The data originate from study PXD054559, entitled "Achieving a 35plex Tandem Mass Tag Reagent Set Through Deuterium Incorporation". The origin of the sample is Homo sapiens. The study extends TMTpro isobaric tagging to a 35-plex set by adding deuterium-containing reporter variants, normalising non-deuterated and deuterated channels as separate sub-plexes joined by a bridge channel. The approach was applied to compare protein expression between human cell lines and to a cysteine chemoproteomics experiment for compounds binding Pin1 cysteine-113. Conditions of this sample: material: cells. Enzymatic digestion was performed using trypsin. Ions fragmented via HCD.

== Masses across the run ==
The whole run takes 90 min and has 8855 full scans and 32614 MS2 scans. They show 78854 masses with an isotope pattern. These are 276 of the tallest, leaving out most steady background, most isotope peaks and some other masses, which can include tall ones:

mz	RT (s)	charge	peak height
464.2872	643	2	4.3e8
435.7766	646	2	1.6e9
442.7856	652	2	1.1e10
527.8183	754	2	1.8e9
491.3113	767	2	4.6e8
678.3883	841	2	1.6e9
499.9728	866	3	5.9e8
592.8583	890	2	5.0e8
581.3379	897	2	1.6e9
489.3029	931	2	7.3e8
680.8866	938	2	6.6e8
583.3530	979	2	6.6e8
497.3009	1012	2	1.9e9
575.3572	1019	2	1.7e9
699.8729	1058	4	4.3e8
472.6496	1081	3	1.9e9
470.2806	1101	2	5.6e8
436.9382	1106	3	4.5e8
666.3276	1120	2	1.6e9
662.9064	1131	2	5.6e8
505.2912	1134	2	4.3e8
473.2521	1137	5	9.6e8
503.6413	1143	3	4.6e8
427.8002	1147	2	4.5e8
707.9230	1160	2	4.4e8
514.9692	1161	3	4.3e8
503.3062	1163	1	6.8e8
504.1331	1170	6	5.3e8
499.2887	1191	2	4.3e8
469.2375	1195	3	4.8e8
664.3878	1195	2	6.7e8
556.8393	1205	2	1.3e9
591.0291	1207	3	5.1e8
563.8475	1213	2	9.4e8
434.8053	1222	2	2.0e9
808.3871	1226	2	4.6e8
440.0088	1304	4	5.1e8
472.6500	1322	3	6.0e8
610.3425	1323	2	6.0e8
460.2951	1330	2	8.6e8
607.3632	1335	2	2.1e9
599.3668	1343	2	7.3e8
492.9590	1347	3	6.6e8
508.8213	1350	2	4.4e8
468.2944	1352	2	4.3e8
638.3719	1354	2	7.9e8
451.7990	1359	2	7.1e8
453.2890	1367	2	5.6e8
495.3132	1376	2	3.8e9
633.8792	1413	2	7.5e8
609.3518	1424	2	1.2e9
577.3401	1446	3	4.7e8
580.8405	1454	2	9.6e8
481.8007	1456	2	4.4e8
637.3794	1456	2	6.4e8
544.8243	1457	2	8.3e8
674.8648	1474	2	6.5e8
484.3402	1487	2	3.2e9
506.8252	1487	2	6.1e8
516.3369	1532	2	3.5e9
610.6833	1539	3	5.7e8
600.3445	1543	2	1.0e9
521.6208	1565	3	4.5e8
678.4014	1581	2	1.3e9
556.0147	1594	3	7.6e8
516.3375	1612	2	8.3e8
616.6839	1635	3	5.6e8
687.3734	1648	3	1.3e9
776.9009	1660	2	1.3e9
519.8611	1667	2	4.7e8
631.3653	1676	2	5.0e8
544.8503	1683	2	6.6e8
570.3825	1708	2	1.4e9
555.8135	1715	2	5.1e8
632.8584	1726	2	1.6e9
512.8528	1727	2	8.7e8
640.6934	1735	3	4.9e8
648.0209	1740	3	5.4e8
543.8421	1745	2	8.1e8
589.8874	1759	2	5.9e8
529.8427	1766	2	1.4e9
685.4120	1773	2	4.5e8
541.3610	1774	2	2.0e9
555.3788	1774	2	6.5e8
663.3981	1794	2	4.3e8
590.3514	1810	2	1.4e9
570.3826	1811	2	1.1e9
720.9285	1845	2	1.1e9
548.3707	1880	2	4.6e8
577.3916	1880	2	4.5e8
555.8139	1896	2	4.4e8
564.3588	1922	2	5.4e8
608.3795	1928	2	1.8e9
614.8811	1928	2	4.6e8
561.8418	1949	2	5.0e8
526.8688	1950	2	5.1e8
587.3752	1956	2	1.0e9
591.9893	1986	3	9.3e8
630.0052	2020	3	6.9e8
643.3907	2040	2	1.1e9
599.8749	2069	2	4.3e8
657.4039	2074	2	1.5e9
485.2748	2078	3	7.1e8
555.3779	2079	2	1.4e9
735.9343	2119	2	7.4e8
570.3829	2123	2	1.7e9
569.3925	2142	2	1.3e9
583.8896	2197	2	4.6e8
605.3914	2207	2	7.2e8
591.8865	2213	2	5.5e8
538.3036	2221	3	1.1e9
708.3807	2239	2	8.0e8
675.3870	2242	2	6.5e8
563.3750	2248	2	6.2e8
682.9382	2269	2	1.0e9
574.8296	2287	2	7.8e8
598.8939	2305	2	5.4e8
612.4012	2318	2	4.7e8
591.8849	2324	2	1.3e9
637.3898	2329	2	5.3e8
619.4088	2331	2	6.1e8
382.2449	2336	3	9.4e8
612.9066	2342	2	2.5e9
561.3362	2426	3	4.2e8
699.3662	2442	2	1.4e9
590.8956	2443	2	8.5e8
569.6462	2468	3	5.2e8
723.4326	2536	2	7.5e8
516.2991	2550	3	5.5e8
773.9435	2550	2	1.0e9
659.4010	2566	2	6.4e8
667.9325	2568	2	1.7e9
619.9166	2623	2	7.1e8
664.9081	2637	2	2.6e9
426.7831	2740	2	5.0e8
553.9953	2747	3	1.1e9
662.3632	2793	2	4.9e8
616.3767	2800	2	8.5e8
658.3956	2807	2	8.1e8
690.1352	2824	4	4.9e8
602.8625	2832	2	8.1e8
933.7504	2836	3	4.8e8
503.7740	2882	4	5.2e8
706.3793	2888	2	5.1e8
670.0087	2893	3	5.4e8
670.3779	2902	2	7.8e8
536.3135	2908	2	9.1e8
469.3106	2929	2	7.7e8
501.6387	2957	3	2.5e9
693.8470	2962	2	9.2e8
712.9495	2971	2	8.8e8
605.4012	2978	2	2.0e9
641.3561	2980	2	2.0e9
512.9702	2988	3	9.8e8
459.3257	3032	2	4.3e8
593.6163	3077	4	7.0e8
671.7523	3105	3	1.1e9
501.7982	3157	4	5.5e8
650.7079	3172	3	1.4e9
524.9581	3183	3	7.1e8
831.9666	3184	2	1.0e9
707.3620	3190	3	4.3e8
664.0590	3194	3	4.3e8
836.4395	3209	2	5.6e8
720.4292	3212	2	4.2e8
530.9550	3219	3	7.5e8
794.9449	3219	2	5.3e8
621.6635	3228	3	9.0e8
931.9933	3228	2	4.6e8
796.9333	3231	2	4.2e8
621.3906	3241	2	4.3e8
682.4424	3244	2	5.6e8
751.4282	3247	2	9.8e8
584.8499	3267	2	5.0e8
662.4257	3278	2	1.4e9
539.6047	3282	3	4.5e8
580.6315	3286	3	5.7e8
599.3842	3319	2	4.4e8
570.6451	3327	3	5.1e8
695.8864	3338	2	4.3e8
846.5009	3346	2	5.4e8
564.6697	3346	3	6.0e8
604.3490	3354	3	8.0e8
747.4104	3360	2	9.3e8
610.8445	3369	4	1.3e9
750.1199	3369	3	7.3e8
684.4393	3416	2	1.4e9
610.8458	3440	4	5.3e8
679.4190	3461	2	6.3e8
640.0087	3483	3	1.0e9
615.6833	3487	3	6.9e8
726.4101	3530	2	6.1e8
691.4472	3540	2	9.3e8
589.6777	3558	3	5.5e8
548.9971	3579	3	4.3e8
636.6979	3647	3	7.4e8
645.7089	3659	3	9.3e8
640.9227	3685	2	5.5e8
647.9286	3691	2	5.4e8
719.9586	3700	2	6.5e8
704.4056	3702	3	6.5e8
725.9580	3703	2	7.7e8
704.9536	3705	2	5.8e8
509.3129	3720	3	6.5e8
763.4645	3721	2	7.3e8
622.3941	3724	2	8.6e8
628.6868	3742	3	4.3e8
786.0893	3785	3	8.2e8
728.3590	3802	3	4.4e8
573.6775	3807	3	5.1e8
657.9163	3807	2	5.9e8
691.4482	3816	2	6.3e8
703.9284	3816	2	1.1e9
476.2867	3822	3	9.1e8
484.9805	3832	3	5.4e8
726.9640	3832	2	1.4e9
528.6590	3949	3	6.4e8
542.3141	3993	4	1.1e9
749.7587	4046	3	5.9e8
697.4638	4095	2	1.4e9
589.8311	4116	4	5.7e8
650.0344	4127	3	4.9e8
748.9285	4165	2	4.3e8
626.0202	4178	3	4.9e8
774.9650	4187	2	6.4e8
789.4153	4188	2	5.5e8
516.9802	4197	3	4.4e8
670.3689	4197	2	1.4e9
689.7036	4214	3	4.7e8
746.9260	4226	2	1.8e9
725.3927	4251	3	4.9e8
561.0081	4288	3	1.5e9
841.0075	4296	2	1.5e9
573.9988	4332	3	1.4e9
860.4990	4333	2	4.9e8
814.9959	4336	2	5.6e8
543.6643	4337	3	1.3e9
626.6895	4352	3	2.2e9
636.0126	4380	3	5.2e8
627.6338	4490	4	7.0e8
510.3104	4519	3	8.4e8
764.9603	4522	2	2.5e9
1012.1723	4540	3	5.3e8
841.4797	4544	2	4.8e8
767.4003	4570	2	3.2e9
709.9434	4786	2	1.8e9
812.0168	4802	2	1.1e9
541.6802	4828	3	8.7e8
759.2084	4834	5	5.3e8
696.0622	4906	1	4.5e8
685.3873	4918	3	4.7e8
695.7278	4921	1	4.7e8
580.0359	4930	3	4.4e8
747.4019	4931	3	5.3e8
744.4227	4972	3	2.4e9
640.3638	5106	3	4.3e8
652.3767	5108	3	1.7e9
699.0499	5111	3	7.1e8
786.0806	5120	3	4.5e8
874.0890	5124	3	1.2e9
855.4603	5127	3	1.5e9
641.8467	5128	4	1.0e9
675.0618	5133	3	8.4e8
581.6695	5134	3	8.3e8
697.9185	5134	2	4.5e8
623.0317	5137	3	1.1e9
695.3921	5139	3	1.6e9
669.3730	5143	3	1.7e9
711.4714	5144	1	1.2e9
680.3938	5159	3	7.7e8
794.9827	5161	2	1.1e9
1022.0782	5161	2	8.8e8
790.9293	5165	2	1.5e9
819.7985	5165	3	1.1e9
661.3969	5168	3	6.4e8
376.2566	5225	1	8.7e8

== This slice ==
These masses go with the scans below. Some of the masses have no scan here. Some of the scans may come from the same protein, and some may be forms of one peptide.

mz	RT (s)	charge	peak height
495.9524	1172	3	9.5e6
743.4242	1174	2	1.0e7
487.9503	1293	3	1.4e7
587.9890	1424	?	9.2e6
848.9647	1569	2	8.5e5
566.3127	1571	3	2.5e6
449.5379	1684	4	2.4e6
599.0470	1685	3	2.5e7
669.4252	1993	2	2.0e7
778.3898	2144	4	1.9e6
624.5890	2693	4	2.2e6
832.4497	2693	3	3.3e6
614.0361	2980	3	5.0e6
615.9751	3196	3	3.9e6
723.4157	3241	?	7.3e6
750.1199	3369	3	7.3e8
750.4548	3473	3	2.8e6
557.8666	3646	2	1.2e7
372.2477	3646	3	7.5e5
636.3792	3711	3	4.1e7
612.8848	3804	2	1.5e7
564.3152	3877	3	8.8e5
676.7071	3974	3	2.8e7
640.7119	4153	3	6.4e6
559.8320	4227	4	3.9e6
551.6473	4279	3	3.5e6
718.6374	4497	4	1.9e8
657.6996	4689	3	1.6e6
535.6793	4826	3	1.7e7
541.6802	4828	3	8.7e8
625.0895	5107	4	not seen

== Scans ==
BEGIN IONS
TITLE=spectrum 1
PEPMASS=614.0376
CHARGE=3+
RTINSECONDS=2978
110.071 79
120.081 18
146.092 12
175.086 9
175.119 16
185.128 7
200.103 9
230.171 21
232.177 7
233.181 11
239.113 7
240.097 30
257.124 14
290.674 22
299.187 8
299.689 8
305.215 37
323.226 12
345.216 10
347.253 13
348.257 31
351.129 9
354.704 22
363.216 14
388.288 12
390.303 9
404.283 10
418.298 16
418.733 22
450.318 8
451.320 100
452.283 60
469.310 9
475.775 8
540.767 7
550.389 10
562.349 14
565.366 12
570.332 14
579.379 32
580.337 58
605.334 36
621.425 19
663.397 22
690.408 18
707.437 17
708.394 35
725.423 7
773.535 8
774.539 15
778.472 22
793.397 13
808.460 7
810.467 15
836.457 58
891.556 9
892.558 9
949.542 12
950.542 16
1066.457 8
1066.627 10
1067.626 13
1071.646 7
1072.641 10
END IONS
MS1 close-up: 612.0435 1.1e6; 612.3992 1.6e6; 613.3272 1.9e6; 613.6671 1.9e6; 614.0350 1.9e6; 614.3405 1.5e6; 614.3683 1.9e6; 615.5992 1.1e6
Peptide call: [TMTpro]-FQQQILAQQK[TMTpro] (prob. 0.99)
Marked peaks: 451.320 is y1, 579.379 is y2, 707.437 is y3, 778.472 is y4, 891.556 is y5, 452.283 is b1, 580.337 is b2, 708.394 is b3, 836.457 is b4, 949.542 is b5, 562.349 is y2-NH3, 690.408 is y3-NH3, 808.460 is a4, 120.081 is F immonium, 305.215 is tag ion, 892.558 is y5 isotope

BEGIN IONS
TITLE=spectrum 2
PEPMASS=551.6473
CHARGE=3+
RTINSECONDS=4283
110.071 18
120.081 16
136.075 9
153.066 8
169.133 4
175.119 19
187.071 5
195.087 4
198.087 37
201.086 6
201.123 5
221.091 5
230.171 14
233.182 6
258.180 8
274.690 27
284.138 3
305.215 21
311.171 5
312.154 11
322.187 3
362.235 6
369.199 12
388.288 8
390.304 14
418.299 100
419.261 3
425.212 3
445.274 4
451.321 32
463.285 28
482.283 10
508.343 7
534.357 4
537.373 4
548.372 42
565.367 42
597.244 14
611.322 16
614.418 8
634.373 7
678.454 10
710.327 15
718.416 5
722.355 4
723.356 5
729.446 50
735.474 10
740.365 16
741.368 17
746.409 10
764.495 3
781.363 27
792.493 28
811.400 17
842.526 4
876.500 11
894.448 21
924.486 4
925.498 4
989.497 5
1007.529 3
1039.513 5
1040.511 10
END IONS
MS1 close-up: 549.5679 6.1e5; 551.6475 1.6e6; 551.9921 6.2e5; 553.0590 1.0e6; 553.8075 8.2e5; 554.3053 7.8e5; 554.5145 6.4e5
Peptide call: [TMTpro]-LPVDLAEELGHR (prob. 0.99)
Marked peaks: 175.119 is y1, 369.199 is y3, 482.283 is y4, 611.322 is y5, 740.365 is y6, 811.400 is y7, 924.486 is y8, 1039.513 is y9, 418.299 is b1, 614.418 is b3, 729.446 is b4, 842.526 is b5, 722.355 is y6-H2O, 390.304 is a1, 312.154 is internal PVD, 110.071 is H immonium, 305.215 is tag ion, 925.498 is y8 isotope

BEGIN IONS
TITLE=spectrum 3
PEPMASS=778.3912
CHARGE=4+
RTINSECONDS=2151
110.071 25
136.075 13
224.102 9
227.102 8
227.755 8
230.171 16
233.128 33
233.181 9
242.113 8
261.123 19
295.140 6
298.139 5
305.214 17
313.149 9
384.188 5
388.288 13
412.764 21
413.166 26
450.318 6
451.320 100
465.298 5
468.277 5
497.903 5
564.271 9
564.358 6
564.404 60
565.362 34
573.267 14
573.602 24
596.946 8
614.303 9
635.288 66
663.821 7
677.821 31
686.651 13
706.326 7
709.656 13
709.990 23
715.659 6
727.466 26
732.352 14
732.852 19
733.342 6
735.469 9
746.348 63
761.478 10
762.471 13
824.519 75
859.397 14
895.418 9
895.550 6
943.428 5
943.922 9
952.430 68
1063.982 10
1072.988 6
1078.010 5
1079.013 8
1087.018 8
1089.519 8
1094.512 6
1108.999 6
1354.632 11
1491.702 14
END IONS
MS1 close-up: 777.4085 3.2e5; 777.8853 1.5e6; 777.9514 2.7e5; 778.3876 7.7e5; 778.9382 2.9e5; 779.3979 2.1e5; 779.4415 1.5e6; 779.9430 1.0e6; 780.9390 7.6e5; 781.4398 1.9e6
Peptide call: [TMTpro]-YC[Carbamidomethyl]RPESQEHPEADPGSAAPYLK[TMTpro] (prob. 0.99)
Marked peaks: 451.320 is y1, 564.404 is y2, 727.466 is y3, 824.519 is y4, 412.764 is y4^2, 895.550 is y5, 468.277 is b1, 1354.632 is b8, 677.821 is b8^2, 1491.702 is b9, 746.348 is b9^2, 497.903 is b9^3, 859.397 is b11^2, 573.267 is b11^3, 596.946 is b12^3, 952.430 is b13^2, 635.288 is b13^3, 686.651 is b15^3, 1072.988 is b16^2, 715.659 is b16^3, 943.428 is b13-H2O^2, 943.922 is b13-NH3^2, 1063.982 is b16-H2O^2, 224.102 is internal PGS-H2O, 227.102 is internal PE, 233.128 is internal PY-CO, 242.113 is internal PGS, 261.123 is internal PY, 298.139 is internal PEA, 313.149 is internal PGSA, 384.188 is internal PGSAA, 413.166 is internal PEAD, 110.071 is H immonium, 136.075 is Y immonium, 305.214 is tag ion, 573.602 is b11^3 isotope

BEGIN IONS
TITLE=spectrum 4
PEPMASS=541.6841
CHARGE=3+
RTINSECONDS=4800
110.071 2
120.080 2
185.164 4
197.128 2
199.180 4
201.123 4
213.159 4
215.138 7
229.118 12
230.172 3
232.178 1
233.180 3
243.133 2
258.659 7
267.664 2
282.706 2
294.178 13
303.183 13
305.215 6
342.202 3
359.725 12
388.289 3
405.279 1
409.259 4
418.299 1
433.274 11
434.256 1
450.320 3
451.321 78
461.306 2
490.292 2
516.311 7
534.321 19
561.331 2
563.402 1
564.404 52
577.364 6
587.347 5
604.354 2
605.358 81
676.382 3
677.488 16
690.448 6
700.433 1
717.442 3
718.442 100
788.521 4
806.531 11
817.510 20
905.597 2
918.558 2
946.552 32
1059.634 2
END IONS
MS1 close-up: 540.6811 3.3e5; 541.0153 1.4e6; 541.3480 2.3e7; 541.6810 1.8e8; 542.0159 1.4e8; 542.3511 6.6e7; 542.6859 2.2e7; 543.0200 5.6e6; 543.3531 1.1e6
Peptide call: [TMTpro]-QTALVELLK[TMTpro] (prob. 0.99)
Marked peaks: 451.321 is y1, 564.404 is y2, 282.706 is y2^2, 677.488 is y3, 806.531 is y4, 905.597 is y5, 433.274 is b1, 534.321 is b2, 605.358 is b3, 718.442 is b4, 817.510 is b5, 946.552 is b6, 1059.634 is b7, 788.521 is y4-H2O, 516.311 is b2-H2O, 587.347 is b3-H2O, 700.433 is b4-H2O, 405.279 is a1, 577.364 is a3, 690.448 is a4, 918.558 is a6, 185.164 is internal LV-CO, 201.123 is internal VE-CO, 213.159 is internal LV, 215.138 is internal EL-CO, 229.118 is internal VE, 243.133 is internal EL, 342.202 is internal LVE, 305.215 is tag ion

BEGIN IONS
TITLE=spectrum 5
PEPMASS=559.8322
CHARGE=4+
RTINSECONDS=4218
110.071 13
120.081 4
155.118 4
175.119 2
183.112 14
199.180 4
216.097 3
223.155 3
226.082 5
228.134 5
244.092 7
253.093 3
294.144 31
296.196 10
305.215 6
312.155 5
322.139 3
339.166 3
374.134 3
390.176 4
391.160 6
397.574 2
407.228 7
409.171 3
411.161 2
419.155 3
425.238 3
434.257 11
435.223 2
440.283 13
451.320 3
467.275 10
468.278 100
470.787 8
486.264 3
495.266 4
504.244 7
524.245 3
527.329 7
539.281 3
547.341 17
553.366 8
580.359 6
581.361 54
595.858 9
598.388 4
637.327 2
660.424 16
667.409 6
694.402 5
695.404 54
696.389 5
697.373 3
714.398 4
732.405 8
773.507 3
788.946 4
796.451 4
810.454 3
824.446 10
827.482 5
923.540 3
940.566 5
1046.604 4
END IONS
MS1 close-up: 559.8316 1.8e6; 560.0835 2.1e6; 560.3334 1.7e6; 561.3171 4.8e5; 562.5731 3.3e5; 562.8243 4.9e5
Peptide call: [TMTpro]-EILLSADHIIIATGGRPR (prob. 0.99)
Marked peaks: 175.119 is y1, 714.398 is y7, 827.482 is y8, 940.566 is y9, 470.787 is y9^2, 527.329 is y10^2, 595.858 is y11^2, 397.574 is y11^3, 732.405 is y14^2, 788.946 is y15^2, 434.257 is b1, 547.341 is b2, 660.424 is b3, 773.507 is b4, 1046.604 is b7, 696.389 is y7-H2O, 697.373 is y7-NH3, 810.454 is y8-NH3, 923.540 is y9-NH3, 216.097 is internal TGG, 411.161 is internal SADH, 110.071 is H immonium, 305.215 is tag ion

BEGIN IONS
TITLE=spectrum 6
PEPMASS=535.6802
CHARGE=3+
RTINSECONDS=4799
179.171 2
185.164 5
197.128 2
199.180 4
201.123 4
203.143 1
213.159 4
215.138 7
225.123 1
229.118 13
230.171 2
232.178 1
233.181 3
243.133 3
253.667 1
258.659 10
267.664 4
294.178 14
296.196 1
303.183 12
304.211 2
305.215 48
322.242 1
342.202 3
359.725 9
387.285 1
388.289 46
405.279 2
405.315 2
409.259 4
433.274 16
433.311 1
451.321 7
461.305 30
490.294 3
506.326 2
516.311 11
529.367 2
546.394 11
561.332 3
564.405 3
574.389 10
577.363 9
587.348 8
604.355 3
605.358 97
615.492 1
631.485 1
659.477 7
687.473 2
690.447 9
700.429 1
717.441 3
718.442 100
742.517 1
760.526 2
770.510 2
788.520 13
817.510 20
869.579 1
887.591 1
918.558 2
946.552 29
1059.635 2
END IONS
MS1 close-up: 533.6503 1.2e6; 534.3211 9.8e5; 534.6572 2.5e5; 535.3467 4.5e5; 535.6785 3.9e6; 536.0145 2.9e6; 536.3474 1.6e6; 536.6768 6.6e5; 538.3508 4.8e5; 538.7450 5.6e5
Peptide call: no reliable match

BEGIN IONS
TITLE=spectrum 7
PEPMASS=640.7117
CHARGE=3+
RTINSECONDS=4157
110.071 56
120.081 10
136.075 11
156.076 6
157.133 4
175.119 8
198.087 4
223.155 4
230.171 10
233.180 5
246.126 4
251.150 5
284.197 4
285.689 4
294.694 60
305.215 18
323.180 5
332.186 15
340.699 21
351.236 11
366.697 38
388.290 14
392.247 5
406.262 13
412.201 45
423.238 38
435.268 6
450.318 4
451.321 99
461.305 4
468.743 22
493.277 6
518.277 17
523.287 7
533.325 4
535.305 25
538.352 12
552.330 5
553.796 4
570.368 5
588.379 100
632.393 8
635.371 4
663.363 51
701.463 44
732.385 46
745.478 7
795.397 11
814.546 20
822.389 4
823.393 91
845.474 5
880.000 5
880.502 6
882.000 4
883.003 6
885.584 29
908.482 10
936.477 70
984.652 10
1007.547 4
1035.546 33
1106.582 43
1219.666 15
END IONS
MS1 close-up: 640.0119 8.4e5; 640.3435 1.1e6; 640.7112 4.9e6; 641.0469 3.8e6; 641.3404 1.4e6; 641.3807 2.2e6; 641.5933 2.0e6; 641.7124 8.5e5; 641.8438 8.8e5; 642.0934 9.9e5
Peptide call: [TMTpro]-TEQC[Carbamidomethyl]LVALLHK[TMTpro] (prob. 0.99)
Marked peaks: 451.321 is y1, 588.379 is y2, 294.694 is y2^2, 701.463 is y3, 351.236 is y3^2, 814.546 is y4, 885.584 is y5, 984.652 is y6, 406.262 is b1, 535.305 is b2, 663.363 is b3, 823.393 is b4, 936.477 is b5, 1035.546 is b6, 1106.582 is b7, 1219.666 is b8, 570.368 is y2-H2O, 635.371 is a3, 795.397 is a4, 908.482 is a5, 1007.547 is a6, 223.155 is internal LH-CO, 251.150 is internal LH, 284.197 is internal LVA, 435.268 is internal ALLH, 110.071 is H immonium, 305.215 is tag ion

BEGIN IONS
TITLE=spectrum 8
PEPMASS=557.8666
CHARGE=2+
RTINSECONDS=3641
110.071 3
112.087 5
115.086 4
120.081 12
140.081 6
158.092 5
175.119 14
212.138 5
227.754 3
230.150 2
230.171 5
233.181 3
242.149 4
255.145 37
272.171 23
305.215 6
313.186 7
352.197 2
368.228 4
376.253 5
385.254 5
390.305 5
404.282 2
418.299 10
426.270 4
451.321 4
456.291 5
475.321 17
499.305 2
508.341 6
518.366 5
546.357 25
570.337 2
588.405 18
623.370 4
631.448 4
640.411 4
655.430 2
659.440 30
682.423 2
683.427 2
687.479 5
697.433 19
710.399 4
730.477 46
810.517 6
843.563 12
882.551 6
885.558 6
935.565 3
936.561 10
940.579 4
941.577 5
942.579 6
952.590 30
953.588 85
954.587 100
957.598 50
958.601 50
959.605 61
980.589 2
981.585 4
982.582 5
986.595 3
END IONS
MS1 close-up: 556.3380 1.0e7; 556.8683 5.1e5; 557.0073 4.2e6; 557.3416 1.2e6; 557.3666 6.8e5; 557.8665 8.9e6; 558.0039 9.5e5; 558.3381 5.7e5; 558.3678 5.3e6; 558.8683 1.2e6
Peptide call: [TMTpro]-LGALALPR (prob. 0.99)
Marked peaks: 175.119 is y1, 272.171 is y2, 385.254 is y3, 456.291 is y4, 640.411 is y6, 697.433 is y7, 418.299 is b1, 475.321 is b2, 546.357 is b3, 659.440 is b4, 730.477 is b5, 843.563 is b6, 158.092 is y1-NH3, 255.145 is y2-NH3, 368.228 is y3-NH3, 390.305 is a1, 518.366 is a3, 631.448 is a4, 242.149 is internal GAL, 313.186 is internal GALA, 112.087 is R-NH3 immonium, 305.215 is tag ion

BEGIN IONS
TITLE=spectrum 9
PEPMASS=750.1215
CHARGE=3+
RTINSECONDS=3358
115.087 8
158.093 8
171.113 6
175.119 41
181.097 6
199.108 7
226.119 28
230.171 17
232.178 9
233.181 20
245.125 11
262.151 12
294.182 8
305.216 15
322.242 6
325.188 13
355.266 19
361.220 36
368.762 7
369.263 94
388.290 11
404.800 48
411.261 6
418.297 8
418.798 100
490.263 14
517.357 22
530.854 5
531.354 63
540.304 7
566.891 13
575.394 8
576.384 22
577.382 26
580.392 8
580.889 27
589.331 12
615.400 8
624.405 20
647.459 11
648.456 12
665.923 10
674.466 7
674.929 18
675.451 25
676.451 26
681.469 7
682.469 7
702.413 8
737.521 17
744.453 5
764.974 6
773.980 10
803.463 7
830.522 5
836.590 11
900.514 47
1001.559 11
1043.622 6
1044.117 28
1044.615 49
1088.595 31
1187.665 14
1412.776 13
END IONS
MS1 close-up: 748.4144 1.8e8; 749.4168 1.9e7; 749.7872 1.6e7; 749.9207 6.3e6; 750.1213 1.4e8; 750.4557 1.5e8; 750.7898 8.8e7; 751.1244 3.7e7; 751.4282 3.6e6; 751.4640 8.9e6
Peptide call: [TMTpro]-K[TMTpro]VPQVSTPTLVEVSR (prob. 0.99)
Marked peaks: 175.119 is y1, 262.151 is y2, 361.220 is y3, 490.263 is y4, 589.331 is y5, 702.413 is y6, 803.463 is y7, 900.514 is y8, 1001.559 is y9, 1088.595 is y10, 1187.665 is y11, 1412.776 is y13, 737.521 is b1, 369.263 is b1^2, 836.590 is b2, 418.798 is b2^2, 531.354 is b4^2, 580.889 is b5^2, 624.405 is b6^2, 674.929 is b7^2, 773.980 is b9^2, 830.522 is b10^2, 158.093 is y1-NH3, 245.125 is y2-NH3, 615.400 is b6-H2O^2, 665.923 is b7-H2O^2, 764.974 is b9-H2O^2, 744.453 is precursor-NH3^3, 171.113 is internal TP-CO, 181.097 is internal TP-H2O, 199.108 is internal TP, 226.119 is internal PQ, 325.188 is internal VPQ, 411.261 is internal PTLV, 540.304 is internal PTLVE, 305.216 is tag ion

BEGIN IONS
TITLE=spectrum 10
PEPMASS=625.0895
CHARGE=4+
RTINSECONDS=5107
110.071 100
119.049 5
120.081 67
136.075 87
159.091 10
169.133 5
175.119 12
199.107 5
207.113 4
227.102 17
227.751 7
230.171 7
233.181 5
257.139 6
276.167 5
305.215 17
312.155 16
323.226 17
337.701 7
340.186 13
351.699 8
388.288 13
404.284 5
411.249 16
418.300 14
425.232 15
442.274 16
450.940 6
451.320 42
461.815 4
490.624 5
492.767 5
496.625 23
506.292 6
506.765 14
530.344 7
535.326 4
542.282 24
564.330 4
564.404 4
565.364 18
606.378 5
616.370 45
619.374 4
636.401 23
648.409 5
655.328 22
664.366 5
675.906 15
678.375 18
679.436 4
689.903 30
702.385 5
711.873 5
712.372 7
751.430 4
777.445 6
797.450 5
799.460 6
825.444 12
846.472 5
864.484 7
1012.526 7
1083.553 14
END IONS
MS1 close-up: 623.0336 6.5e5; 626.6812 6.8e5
Peptide call: [TMTpro]-HPYFYAPELLYYANK[TMTpro] (prob. 0.99)
Marked peaks: 451.320 is y1, 565.364 is y2, 636.401 is y3, 799.460 is y4, 442.274 is b1, 702.385 is b3, 351.699 is b3^2, 425.232 is b4^2, 1012.526 is b5, 506.765 is b5^2, 1083.553 is b6, 542.282 is b6^2, 655.328 is b8^2, 711.873 is b9^2, 619.374 is y3-NH3, 199.107 is internal PE-CO, 227.102 is internal PE, 340.186 is internal PEL, 110.071 is H immonium, 120.081 is F immonium, 136.075 is Y immonium, 305.215 is tag ion, 712.372 is b9^2 isotope

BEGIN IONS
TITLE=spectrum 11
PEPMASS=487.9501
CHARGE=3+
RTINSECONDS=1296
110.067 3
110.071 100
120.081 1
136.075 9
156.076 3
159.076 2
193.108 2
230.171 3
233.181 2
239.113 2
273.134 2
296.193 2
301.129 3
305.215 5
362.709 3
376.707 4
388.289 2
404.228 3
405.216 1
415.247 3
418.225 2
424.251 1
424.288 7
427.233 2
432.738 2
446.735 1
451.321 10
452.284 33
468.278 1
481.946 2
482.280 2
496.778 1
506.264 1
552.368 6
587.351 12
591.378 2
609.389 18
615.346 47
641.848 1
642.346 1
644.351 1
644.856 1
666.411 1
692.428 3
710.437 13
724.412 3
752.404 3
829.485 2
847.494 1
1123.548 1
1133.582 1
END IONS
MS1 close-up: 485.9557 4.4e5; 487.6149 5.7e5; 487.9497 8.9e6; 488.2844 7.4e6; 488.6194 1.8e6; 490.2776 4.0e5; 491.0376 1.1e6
Peptide call: [TMTpro]-FYHTGTK[TMTpro] (prob. 0.99)
Marked peaks: 451.321 is y1, 552.368 is y2, 609.389 is y3, 710.437 is y4, 847.494 is y5, 424.251 is y5^2, 452.284 is b1, 615.346 is b2, 752.404 is b3, 376.707 is b3^2, 427.233 is b4^2, 506.264 is b6^2, 591.378 is y3-H2O, 296.193 is y3-H2O^2, 692.428 is y4-H2O, 829.485 is y5-H2O, 415.247 is y5-H2O^2, 496.778 is y6-H2O^2, 418.225 is b4-H2O^2, 446.735 is b5-H2O^2, 424.288 is a1, 587.351 is a2, 724.412 is a3, 481.946 is precursor-H2O^3, 159.076 is internal TG, 239.113 is internal HT, 273.134 is internal YH-CO, 301.129 is internal YH, 110.071 is H immonium, 120.081 is F immonium, 136.075 is Y immonium, 305.215 is tag ion, 482.280 is precursor-H2O^3 isotope

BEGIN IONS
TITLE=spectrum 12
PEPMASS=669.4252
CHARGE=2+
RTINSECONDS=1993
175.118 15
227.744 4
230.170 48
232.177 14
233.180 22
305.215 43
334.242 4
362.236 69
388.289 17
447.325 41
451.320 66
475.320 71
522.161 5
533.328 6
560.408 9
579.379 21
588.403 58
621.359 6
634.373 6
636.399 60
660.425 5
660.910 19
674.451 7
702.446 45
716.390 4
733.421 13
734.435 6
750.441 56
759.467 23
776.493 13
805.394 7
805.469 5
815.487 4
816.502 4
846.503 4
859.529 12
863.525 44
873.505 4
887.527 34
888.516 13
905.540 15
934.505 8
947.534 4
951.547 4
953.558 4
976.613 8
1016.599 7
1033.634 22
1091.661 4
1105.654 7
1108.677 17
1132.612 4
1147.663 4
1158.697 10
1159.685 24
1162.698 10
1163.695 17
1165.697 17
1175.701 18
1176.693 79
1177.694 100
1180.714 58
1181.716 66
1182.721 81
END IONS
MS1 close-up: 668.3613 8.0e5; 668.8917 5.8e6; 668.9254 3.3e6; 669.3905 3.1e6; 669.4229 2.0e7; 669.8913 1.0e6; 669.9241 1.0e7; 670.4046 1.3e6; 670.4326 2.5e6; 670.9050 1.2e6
Peptide call: [TMTpro]-GILNGQK[TMTpro] (prob. 0.99)
Marked peaks: 451.320 is y1, 579.379 is y2, 636.399 is y3, 750.441 is y4, 863.525 is y5, 976.613 is y6, 362.236 is b1, 475.320 is b2, 588.403 is b3, 702.446 is b4, 759.467 is b5, 887.527 is b6, 733.421 is y4-NH3, 846.503 is y5-NH3, 334.242 is a1, 447.325 is a2, 560.408 is a3, 674.451 is a4, 859.529 is a6, 660.910 is precursor-NH3^2, 305.215 is tag ion

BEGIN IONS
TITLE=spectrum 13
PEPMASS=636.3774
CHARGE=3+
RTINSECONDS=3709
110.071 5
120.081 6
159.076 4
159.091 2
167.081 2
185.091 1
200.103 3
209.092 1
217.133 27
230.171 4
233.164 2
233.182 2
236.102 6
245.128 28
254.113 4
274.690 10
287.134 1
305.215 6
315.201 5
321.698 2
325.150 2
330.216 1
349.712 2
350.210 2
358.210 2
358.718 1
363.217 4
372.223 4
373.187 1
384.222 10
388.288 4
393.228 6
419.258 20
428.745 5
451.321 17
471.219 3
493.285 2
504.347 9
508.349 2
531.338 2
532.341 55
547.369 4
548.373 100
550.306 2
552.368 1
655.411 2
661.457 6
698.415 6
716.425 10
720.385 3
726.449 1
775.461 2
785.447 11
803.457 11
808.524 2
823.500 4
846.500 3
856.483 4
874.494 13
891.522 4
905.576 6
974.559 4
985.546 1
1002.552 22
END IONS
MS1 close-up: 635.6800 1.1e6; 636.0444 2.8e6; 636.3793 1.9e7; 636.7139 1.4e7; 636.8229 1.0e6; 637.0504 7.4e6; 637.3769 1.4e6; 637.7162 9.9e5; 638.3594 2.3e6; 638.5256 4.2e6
Peptide call: [TMTpro]-NLPSSAQPFIPK[TMTpro] (prob. 0.99)
Marked peaks: 451.321 is y1, 548.373 is y2, 274.690 is y2^2, 661.457 is y3, 808.524 is y4, 905.576 is y5, 419.258 is b1, 532.341 is b2, 716.425 is b4, 803.457 is b5, 874.494 is b6, 1002.552 is b7, 698.415 is b4-H2O, 785.447 is b5-H2O, 856.483 is b6-H2O, 504.347 is a2, 775.461 is a5, 846.500 is a6, 974.559 is a7, 159.076 is internal SA, 167.081 is internal PS-H2O, 185.091 is internal PS, 200.103 is internal AQ, 217.133 is internal PF-CO, 245.128 is internal PF, 287.134 is internal SAQ, 358.210 is internal PFI, 373.187 is internal QPF, 471.219 is internal PSSAQ, 120.081 is F immonium, 305.215 is tag ion

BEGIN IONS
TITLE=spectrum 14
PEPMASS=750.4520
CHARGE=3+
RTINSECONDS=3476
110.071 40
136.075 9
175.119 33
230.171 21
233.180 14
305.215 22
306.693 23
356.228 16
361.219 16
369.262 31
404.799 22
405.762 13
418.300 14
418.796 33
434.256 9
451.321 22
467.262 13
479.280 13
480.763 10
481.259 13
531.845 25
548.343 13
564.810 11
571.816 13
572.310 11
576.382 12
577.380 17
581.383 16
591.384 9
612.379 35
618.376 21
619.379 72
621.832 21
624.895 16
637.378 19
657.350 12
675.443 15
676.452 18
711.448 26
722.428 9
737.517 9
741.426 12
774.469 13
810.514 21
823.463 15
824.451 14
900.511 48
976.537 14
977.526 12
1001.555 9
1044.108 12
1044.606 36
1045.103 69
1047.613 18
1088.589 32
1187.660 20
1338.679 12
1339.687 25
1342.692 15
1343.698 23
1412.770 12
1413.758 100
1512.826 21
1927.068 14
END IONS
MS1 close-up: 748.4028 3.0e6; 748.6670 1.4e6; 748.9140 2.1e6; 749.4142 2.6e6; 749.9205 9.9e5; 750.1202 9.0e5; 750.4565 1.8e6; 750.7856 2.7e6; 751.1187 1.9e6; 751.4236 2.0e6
Compared with scan 9, the neutral mass is about 0.99 Da heavier. The peaks in common include scan 9's b1^2, b2^2, y1, y3, y8, y9, y10 and y11. Shifted by that mass, divided by the ion's charge: scan 9's b4^2 to 531.845, b5^2 to 581.383, b6^2 to 624.895, b9^2 to 774.469, y13 to 1413.758.
Peptide call: [TMTpro]-K[TMTpro]VPQ[Deamidated]VSTPTLVEVSR (prob. 0.98)
Marked peaks: 175.119 is y1, 361.219 is y3, 900.511 is y8, 1001.555 is y9, 1088.589 is y10, 1187.660 is y11, 1413.758 is y13, 1512.826 is y14, 737.517 is b1, 369.262 is b1^2, 418.796 is b2^2, 531.845 is b4^2, 581.383 is b5^2, 624.895 is b6^2, 774.469 is b9^2, 572.310 is y5-NH3, 305.215 is tag ion

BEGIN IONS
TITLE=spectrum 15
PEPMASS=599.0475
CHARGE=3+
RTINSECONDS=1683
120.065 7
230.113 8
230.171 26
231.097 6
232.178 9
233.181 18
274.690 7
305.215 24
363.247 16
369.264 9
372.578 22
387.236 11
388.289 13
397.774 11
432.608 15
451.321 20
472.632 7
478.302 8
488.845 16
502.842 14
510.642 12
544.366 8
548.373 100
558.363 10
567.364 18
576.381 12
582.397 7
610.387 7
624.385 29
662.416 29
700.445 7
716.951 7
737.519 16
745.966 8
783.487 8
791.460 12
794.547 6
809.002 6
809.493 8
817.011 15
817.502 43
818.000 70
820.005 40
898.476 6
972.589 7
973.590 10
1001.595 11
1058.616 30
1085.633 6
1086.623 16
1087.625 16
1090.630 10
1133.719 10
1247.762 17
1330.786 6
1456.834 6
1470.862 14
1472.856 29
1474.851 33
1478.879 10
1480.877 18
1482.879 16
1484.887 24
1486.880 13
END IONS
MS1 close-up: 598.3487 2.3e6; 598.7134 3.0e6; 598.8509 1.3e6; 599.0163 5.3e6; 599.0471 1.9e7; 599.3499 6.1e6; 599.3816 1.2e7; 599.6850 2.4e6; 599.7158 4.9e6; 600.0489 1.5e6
Peptide call: [TMTpro]-K[TMTpro]GPLENPK[TMTpro] (prob. 0.99)
Marked peaks: 451.321 is y1, 548.373 is y2, 274.690 is y2^2, 662.416 is y3, 791.460 is y4, 1001.595 is y6, 1058.616 is y7, 737.519 is b1, 369.264 is b1^2, 794.547 is b2, 397.774 is b2^2, 502.842 is b4^2, 1133.719 is b5, 567.364 is b5^2, 1247.762 is b6, 624.385 is b6^2, 558.363 is b5-H2O^2, 305.215 is tag ion

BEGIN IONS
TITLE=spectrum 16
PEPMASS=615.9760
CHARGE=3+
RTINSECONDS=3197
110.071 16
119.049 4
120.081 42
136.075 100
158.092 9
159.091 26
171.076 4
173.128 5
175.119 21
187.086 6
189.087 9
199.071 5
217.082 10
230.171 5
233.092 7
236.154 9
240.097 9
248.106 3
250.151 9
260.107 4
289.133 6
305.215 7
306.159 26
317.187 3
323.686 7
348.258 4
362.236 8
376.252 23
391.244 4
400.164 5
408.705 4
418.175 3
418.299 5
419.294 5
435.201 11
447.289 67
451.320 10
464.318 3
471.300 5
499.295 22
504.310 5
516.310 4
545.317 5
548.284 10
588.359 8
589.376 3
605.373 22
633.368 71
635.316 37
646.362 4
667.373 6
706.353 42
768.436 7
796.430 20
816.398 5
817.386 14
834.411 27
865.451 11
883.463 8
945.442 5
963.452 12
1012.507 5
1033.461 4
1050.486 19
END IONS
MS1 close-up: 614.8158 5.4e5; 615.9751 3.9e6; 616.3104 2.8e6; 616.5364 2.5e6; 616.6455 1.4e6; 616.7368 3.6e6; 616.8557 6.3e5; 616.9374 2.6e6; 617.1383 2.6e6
Peptide call: [TMTpro]-AAWYSEQASIEMR (prob. 0.99)
Marked peaks: 175.119 is y1, 306.159 is y2, 435.201 is y3, 548.284 is y4, 635.316 is y5, 706.353 is y6, 834.411 is y7, 963.452 is y8, 1050.486 is y9, 376.252 is b1, 447.289 is b2, 633.368 is b3, 796.430 is b4, 883.463 is b5, 1012.507 is b6, 158.092 is y1-NH3, 289.133 is y2-NH3, 418.175 is y3-NH3, 816.398 is y7-H2O, 817.386 is y7-NH3, 408.705 is y7-H2O^2, 945.442 is y8-H2O, 1033.461 is y9-NH3, 865.451 is b5-H2O, 348.258 is a1, 419.294 is a2, 605.373 is a3, 768.436 is a4, 189.087 is internal SE-CO, 199.071 is internal SE-H2O, 217.082 is internal SE, 136.075 is Y immonium, 159.091 is W immonium, 305.215 is tag ion

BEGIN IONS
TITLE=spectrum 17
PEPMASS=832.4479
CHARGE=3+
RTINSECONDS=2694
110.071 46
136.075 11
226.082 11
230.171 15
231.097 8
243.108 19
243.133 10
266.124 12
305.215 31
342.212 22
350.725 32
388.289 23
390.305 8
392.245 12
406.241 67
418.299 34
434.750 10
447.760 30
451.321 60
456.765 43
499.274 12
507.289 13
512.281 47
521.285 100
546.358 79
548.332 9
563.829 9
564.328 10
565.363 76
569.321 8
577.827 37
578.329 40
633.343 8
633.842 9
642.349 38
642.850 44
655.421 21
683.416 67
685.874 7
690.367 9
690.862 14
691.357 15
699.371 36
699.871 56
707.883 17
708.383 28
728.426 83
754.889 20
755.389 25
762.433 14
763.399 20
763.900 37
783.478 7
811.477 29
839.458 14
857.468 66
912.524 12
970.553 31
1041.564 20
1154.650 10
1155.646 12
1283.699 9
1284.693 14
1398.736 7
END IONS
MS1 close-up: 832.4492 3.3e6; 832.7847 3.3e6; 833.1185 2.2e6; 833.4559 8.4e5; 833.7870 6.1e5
Peptide call: [TMTpro]-LQHQTELENQLEYNK[TMTpro] (prob. 0.99)
Marked peaks: 451.321 is y1, 565.363 is y2, 728.426 is y3, 857.468 is y4, 970.553 is y5, 418.299 is b1, 546.358 is b2, 683.416 is b3, 342.212 is b3^2, 811.477 is b4, 406.241 is b4^2, 912.524 is b5, 456.765 is b5^2, 1041.564 is b6, 521.285 is b6^2, 1154.650 is b7, 577.827 is b7^2, 1283.699 is b8, 642.349 is b8^2, 699.371 is b9^2, 763.399 is b10^2, 548.332 is y2-NH3, 839.458 is y4-H2O, 447.760 is b5-H2O^2, 512.281 is b6-H2O^2, 569.321 is b7-NH3^2, 633.343 is b8-H2O^2, 633.842 is b8-NH3^2, 690.367 is b9-H2O^2, 690.862 is b9-NH3^2, 754.889 is b10-NH3^2, 390.305 is a1, 655.421 is a3, 783.478 is a4, 231.097 is internal TE, 243.108 is internal NQ, 243.133 is internal EL, 266.124 is internal QH, 110.071 is H immonium, 136.075 is Y immonium, 305.215 is tag ion, 578.329 is b7^2 isotope, 642.850 is b8^2 isotope, 699.871 is b9^2 isotope, 755.389 is b10-NH3^2 isotope, 1155.646 is b7 isotope, 1284.693 is b8 isotope

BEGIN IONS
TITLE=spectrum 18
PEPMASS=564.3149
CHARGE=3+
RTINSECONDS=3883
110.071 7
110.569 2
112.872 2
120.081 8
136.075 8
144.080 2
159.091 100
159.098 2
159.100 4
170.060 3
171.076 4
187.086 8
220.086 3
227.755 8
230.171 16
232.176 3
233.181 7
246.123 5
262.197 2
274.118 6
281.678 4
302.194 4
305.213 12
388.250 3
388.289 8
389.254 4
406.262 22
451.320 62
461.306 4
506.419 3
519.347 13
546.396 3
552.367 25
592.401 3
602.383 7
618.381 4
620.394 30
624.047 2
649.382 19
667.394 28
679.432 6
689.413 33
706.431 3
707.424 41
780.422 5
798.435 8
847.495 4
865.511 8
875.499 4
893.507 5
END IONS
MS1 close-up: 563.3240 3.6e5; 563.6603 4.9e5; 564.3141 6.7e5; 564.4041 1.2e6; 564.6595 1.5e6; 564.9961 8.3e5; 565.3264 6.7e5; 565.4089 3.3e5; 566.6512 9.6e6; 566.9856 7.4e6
Peptide call: [TMTpro]-TITSWMDTK[TMTpro] (prob. 0.99)
Marked peaks: 451.320 is y1, 552.367 is y2, 667.394 is y3, 798.435 is y4, 406.262 is b1, 519.347 is b2, 620.394 is b3, 707.424 is b4, 893.507 is b5, 649.382 is y3-H2O, 780.422 is y4-H2O, 602.383 is b3-H2O, 689.413 is b4-H2O, 875.499 is b5-H2O, 592.401 is a3, 679.432 is a4, 865.511 is a5, 246.123 is internal SW-CO, 274.118 is internal SW, 159.091 is W immonium, 305.213 is tag ion

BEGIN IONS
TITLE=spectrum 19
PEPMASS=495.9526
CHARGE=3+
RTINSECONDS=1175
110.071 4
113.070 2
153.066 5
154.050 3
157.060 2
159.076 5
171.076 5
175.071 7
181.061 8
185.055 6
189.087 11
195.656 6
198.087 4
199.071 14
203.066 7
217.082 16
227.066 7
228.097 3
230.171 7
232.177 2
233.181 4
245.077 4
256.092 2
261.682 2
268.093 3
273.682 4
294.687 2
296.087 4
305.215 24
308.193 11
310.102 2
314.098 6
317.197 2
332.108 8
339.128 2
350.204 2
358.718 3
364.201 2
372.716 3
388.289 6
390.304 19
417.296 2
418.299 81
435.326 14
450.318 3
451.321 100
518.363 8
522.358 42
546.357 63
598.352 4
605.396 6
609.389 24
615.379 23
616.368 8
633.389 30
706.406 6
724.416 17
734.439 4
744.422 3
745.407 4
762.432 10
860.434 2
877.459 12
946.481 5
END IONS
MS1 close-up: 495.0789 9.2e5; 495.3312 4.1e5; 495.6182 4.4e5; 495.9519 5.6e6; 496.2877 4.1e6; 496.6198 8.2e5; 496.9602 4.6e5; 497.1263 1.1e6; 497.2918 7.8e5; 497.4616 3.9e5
Peptide call: [TMTpro]-LQSEDSAK[TMTpro] (prob. 0.99)
Marked peaks: 451.321 is y1, 522.358 is y2, 261.682 is y2^2, 609.389 is y3, 724.416 is y4, 418.299 is b1, 546.357 is b2, 633.389 is b3, 762.432 is b4, 877.459 is b5, 706.406 is y4-H2O, 615.379 is b3-H2O, 616.368 is b3-NH3, 744.422 is b4-H2O, 745.407 is b4-NH3, 860.434 is b5-NH3, 946.481 is b6-H2O, 390.304 is a1, 518.363 is a2, 605.396 is a3, 734.439 is a4, 159.076 is internal SA, 175.071 is internal DS-CO, 185.055 is internal DS-H2O, 189.087 is internal SE-CO, 199.071 is internal SE-H2O, 203.066 is internal DS, 217.082 is internal SE, 227.066 is internal ED-H2O, 245.077 is internal ED, 314.098 is internal SED-H2O, 332.108 is internal SED, 305.215 is tag ion

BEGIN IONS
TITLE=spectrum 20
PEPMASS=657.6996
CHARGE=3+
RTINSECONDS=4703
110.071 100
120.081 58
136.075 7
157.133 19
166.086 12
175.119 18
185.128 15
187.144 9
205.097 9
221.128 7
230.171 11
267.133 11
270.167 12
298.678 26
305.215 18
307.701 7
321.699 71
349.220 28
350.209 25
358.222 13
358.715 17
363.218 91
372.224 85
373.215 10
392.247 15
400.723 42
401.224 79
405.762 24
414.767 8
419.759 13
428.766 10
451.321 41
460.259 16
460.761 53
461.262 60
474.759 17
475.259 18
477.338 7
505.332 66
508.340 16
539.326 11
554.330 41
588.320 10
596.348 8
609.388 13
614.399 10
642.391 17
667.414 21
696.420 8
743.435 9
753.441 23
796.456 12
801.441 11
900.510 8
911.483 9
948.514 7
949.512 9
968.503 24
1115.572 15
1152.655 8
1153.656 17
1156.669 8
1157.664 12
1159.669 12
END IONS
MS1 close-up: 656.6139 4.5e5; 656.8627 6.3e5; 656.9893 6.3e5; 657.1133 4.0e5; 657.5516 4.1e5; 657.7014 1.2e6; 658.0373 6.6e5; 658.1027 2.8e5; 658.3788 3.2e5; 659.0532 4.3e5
Peptide call: [TMTpro]-SLHTLFGDELCK[TMTpro] (prob. 0.99)
Marked peaks: 451.321 is y1, 554.330 is y2, 667.414 is y3, 796.456 is y4, 911.483 is y5, 968.503 is y6, 1115.572 is y7, 392.247 is b1, 505.332 is b2, 642.391 is b3, 321.699 is b3^2, 743.435 is b4, 372.224 is b4^2, 428.766 is b5^2, 588.320 is b8^2, 363.218 is b4-H2O^2, 419.759 is b5-H2O^2, 477.338 is a2, 614.399 is a3, 205.097 is internal FG, 110.071 is H immonium, 120.081 is F immonium, 305.215 is tag ion

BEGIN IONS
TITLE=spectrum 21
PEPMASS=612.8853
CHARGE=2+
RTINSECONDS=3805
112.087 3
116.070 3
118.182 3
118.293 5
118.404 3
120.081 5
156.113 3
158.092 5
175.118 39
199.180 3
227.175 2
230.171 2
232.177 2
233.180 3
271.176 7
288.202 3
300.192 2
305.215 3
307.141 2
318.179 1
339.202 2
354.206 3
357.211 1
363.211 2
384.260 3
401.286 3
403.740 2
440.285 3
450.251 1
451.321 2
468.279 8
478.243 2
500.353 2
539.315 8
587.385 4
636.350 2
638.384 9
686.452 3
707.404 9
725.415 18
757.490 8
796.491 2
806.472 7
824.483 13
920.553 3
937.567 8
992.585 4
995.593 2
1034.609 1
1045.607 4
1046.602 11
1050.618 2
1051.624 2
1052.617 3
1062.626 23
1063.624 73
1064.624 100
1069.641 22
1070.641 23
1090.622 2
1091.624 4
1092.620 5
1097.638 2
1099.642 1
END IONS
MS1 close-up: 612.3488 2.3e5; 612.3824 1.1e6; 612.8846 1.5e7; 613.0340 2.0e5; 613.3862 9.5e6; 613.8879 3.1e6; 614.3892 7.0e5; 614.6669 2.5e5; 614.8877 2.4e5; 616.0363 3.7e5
Peptide call: [TMTpro]-YAVSVLLR (prob. 0.99)
Marked peaks: 175.118 is y1, 288.202 is y2, 401.286 is y3, 500.353 is y4, 587.385 is y5, 686.452 is y6, 757.490 is y7, 468.279 is b1, 539.315 is b2, 638.384 is b3, 725.415 is b4, 824.483 is b5, 937.567 is b6, 158.092 is y1-NH3, 271.176 is y2-NH3, 384.260 is y3-NH3, 707.404 is b4-H2O, 806.472 is b5-H2O, 440.285 is a1, 796.491 is a5, 300.192 is internal SVL, 357.211 is internal AVSV, 112.087 is R-NH3 immonium, 305.215 is tag ion

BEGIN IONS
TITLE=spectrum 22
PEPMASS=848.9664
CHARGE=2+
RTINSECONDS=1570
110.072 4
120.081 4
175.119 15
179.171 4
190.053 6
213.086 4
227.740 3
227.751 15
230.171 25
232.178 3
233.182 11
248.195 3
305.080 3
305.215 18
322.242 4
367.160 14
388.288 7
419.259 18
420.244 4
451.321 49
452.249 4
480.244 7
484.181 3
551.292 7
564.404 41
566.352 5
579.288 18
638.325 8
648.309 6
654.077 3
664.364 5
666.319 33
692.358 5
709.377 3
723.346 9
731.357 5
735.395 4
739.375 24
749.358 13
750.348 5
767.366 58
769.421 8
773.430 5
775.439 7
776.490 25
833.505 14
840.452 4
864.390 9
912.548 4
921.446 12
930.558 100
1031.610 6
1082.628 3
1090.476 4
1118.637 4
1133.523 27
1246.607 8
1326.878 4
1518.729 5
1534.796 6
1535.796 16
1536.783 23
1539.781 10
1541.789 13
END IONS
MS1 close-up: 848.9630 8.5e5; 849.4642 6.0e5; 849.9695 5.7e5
Peptide call: [TMTpro]-NC[Carbamidomethyl]STPGPDIK[TMTpro] (prob. 0.99)
Marked peaks: 451.321 is y1, 564.404 is y2, 776.490 is y4, 833.505 is y5, 930.558 is y6, 1031.610 is y7, 1118.637 is y8, 419.259 is b1, 579.288 is b2, 666.319 is b3, 767.366 is b4, 921.446 is b6, 1133.523 is b8, 1246.607 is b9, 912.548 is y6-H2O, 648.309 is b3-H2O, 749.358 is b4-H2O, 750.348 is b4-NH3, 551.292 is a2, 638.325 is a3, 739.375 is a4, 840.452 is precursor-NH3^2, 213.086 is internal PD, 367.160 is internal PGPD, 480.244 is internal PGPDI, 305.215 is tag ion

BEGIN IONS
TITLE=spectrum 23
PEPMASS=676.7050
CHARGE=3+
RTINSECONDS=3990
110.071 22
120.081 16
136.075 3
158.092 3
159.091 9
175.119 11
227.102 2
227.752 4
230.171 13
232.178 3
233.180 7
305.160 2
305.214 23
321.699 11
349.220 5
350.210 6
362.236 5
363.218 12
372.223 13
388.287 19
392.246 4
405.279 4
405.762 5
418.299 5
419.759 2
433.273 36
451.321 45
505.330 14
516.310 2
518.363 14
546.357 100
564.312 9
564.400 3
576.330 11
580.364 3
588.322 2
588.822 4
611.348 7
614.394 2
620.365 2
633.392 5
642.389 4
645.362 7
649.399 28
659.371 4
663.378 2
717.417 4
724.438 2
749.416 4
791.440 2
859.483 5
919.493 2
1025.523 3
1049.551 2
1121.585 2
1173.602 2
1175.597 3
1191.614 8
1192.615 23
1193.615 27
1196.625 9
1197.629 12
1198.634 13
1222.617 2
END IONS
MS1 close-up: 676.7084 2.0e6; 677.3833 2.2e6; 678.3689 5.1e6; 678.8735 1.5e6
Against scan 20, this peptide measures about 57.02 Da heavier. Recurring here: that scan's b1, b2, b3, b3^2, b4^2, b8^2 and y1. Moved by the same mass: scan 20's y2 to 611.348, y3 to 724.438, y6 to 1025.523.
Peptide call: [TMTpro]-SLHTLFGDELC[Carbamidomethyl]K[TMTpro] (prob. 0.99)
Marked peaks: 451.321 is y1, 611.348 is y2, 724.438 is y3, 1025.523 is y6, 392.246 is b1, 505.330 is b2, 642.389 is b3, 321.699 is b3^2, 372.223 is b4^2, 588.322 is b8^2, 363.218 is b4-H2O^2, 419.759 is b5-H2O^2, 614.394 is a3, 110.071 is H immonium, 120.081 is F immonium, 305.214 is tag ion

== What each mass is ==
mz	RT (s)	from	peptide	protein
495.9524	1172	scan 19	[TMTpro]-LQSEDSAK[TMTpro]	BAZ1B
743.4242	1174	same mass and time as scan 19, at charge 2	[TMTpro]-LQSEDSAK[TMTpro]	BAZ1B
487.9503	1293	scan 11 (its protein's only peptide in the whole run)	[TMTpro]-FYHTGTK[TMTpro]	ZC3H8 (rests on one peptide)
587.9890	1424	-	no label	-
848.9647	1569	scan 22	[TMTpro]-NC[Carbamidomethyl]STPGPDIK[TMTpro]	PARG
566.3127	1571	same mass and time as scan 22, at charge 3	[TMTpro]-NC[Carbamidomethyl]STPGPDIK[TMTpro]	PARG
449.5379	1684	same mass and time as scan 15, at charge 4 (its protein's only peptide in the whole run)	[TMTpro]-K[TMTpro]GPLENPK[TMTpro]	TFB2M (rests on one peptide)
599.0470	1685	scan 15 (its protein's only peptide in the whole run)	[TMTpro]-K[TMTpro]GPLENPK[TMTpro]	TFB2M (rests on one peptide)
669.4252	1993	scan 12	[TMTpro]-GILNGQK[TMTpro]	BAZ1B
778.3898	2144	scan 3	[TMTpro]-YC[Carbamidomethyl]RPESQEHPEADPGSAAPYLK[TMTpro]	STAT3
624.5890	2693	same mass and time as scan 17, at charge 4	[TMTpro]-LQHQTELENQLEYNK[TMTpro]	TAOK3
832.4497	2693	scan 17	[TMTpro]-LQHQTELENQLEYNK[TMTpro]	TAOK3
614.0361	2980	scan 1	[TMTpro]-FQQQILAQQK[TMTpro]	TAOK3
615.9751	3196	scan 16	[TMTpro]-AAWYSEQASIEMR	CTBP1
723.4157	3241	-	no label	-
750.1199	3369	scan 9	[TMTpro]-K[TMTpro]VPQVSTPTLVEVSR	ALB of Bos taurus, a contaminant
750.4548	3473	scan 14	[TMTpro]-K[TMTpro]VPQ[Deamidated]VSTPTLVEVSR	ALB of Bos taurus, a contaminant
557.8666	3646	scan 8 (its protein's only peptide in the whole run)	[TMTpro]-LGALALPR	SAMD1 (rests on one peptide)
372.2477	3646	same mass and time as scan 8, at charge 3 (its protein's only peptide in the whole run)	[TMTpro]-LGALALPR	SAMD1 (rests on one peptide)
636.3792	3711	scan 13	[TMTpro]-NLPSSAQPFIPK[TMTpro]	RPRD2
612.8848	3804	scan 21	[TMTpro]-YAVSVLLR	ALB of Bos taurus, a contaminant
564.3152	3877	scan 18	[TMTpro]-TITSWMDTK[TMTpro]	PARG
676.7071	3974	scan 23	[TMTpro]-SLHTLFGDELC[Carbamidomethyl]K[TMTpro]	ALB of Bos taurus, a contaminant
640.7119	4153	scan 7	[TMTpro]-TEQC[Carbamidomethyl]LVALLHK[TMTpro]	BAZ1B
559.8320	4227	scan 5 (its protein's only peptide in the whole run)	[TMTpro]-EILLSADHIIIATGGRPR	TXNRD2 (rests on one peptide)
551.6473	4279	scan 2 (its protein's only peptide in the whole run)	[TMTpro]-LPVDLAEELGHR	CDKN2A (rests on one peptide)
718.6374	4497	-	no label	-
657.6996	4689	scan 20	[TMTpro]-SLHTLFGDELCK[TMTpro]	ALB of Bos taurus, a contaminant
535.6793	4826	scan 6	no label	-
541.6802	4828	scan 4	[TMTpro]-QTALVELLK[TMTpro]	ALB of Bos taurus, a contaminant
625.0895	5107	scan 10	[TMTpro]-HPYFYAPELLYYANK[TMTpro]	ALB of Bos taurus, a contaminant

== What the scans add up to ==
- Scans 1 and 17: 2 peptides of Serine/threonine-protein kinase TAO3 (TAOK3, Q9H2K8). These scans cover residues 533-542 and 677-691 of its 898 residues.
- Scans 4, 9, 10, 14, 20, 21 and 23: 5 peptides of Albumin (ALB, P02769, Bos taurus), a common contaminant. These scans cover residues 89-100, 169-183, 364-371, 437-451 and 549-557 of its 607 residues.
- Scans 7, 12 and 19: 3 peptides of Tyrosine-protein kinase BAZ1B (BAZ1B, Q9UIG0). These scans cover residues 410-416, 1122-1129 and 1432-1442 of its 1483 residues.
- Scans 18 and 22: 2 peptides of Poly(ADP-ribose) glycohydrolase (PARG, Q86W56). These scans cover residues 78-86 and 942-951 of its 976 residues.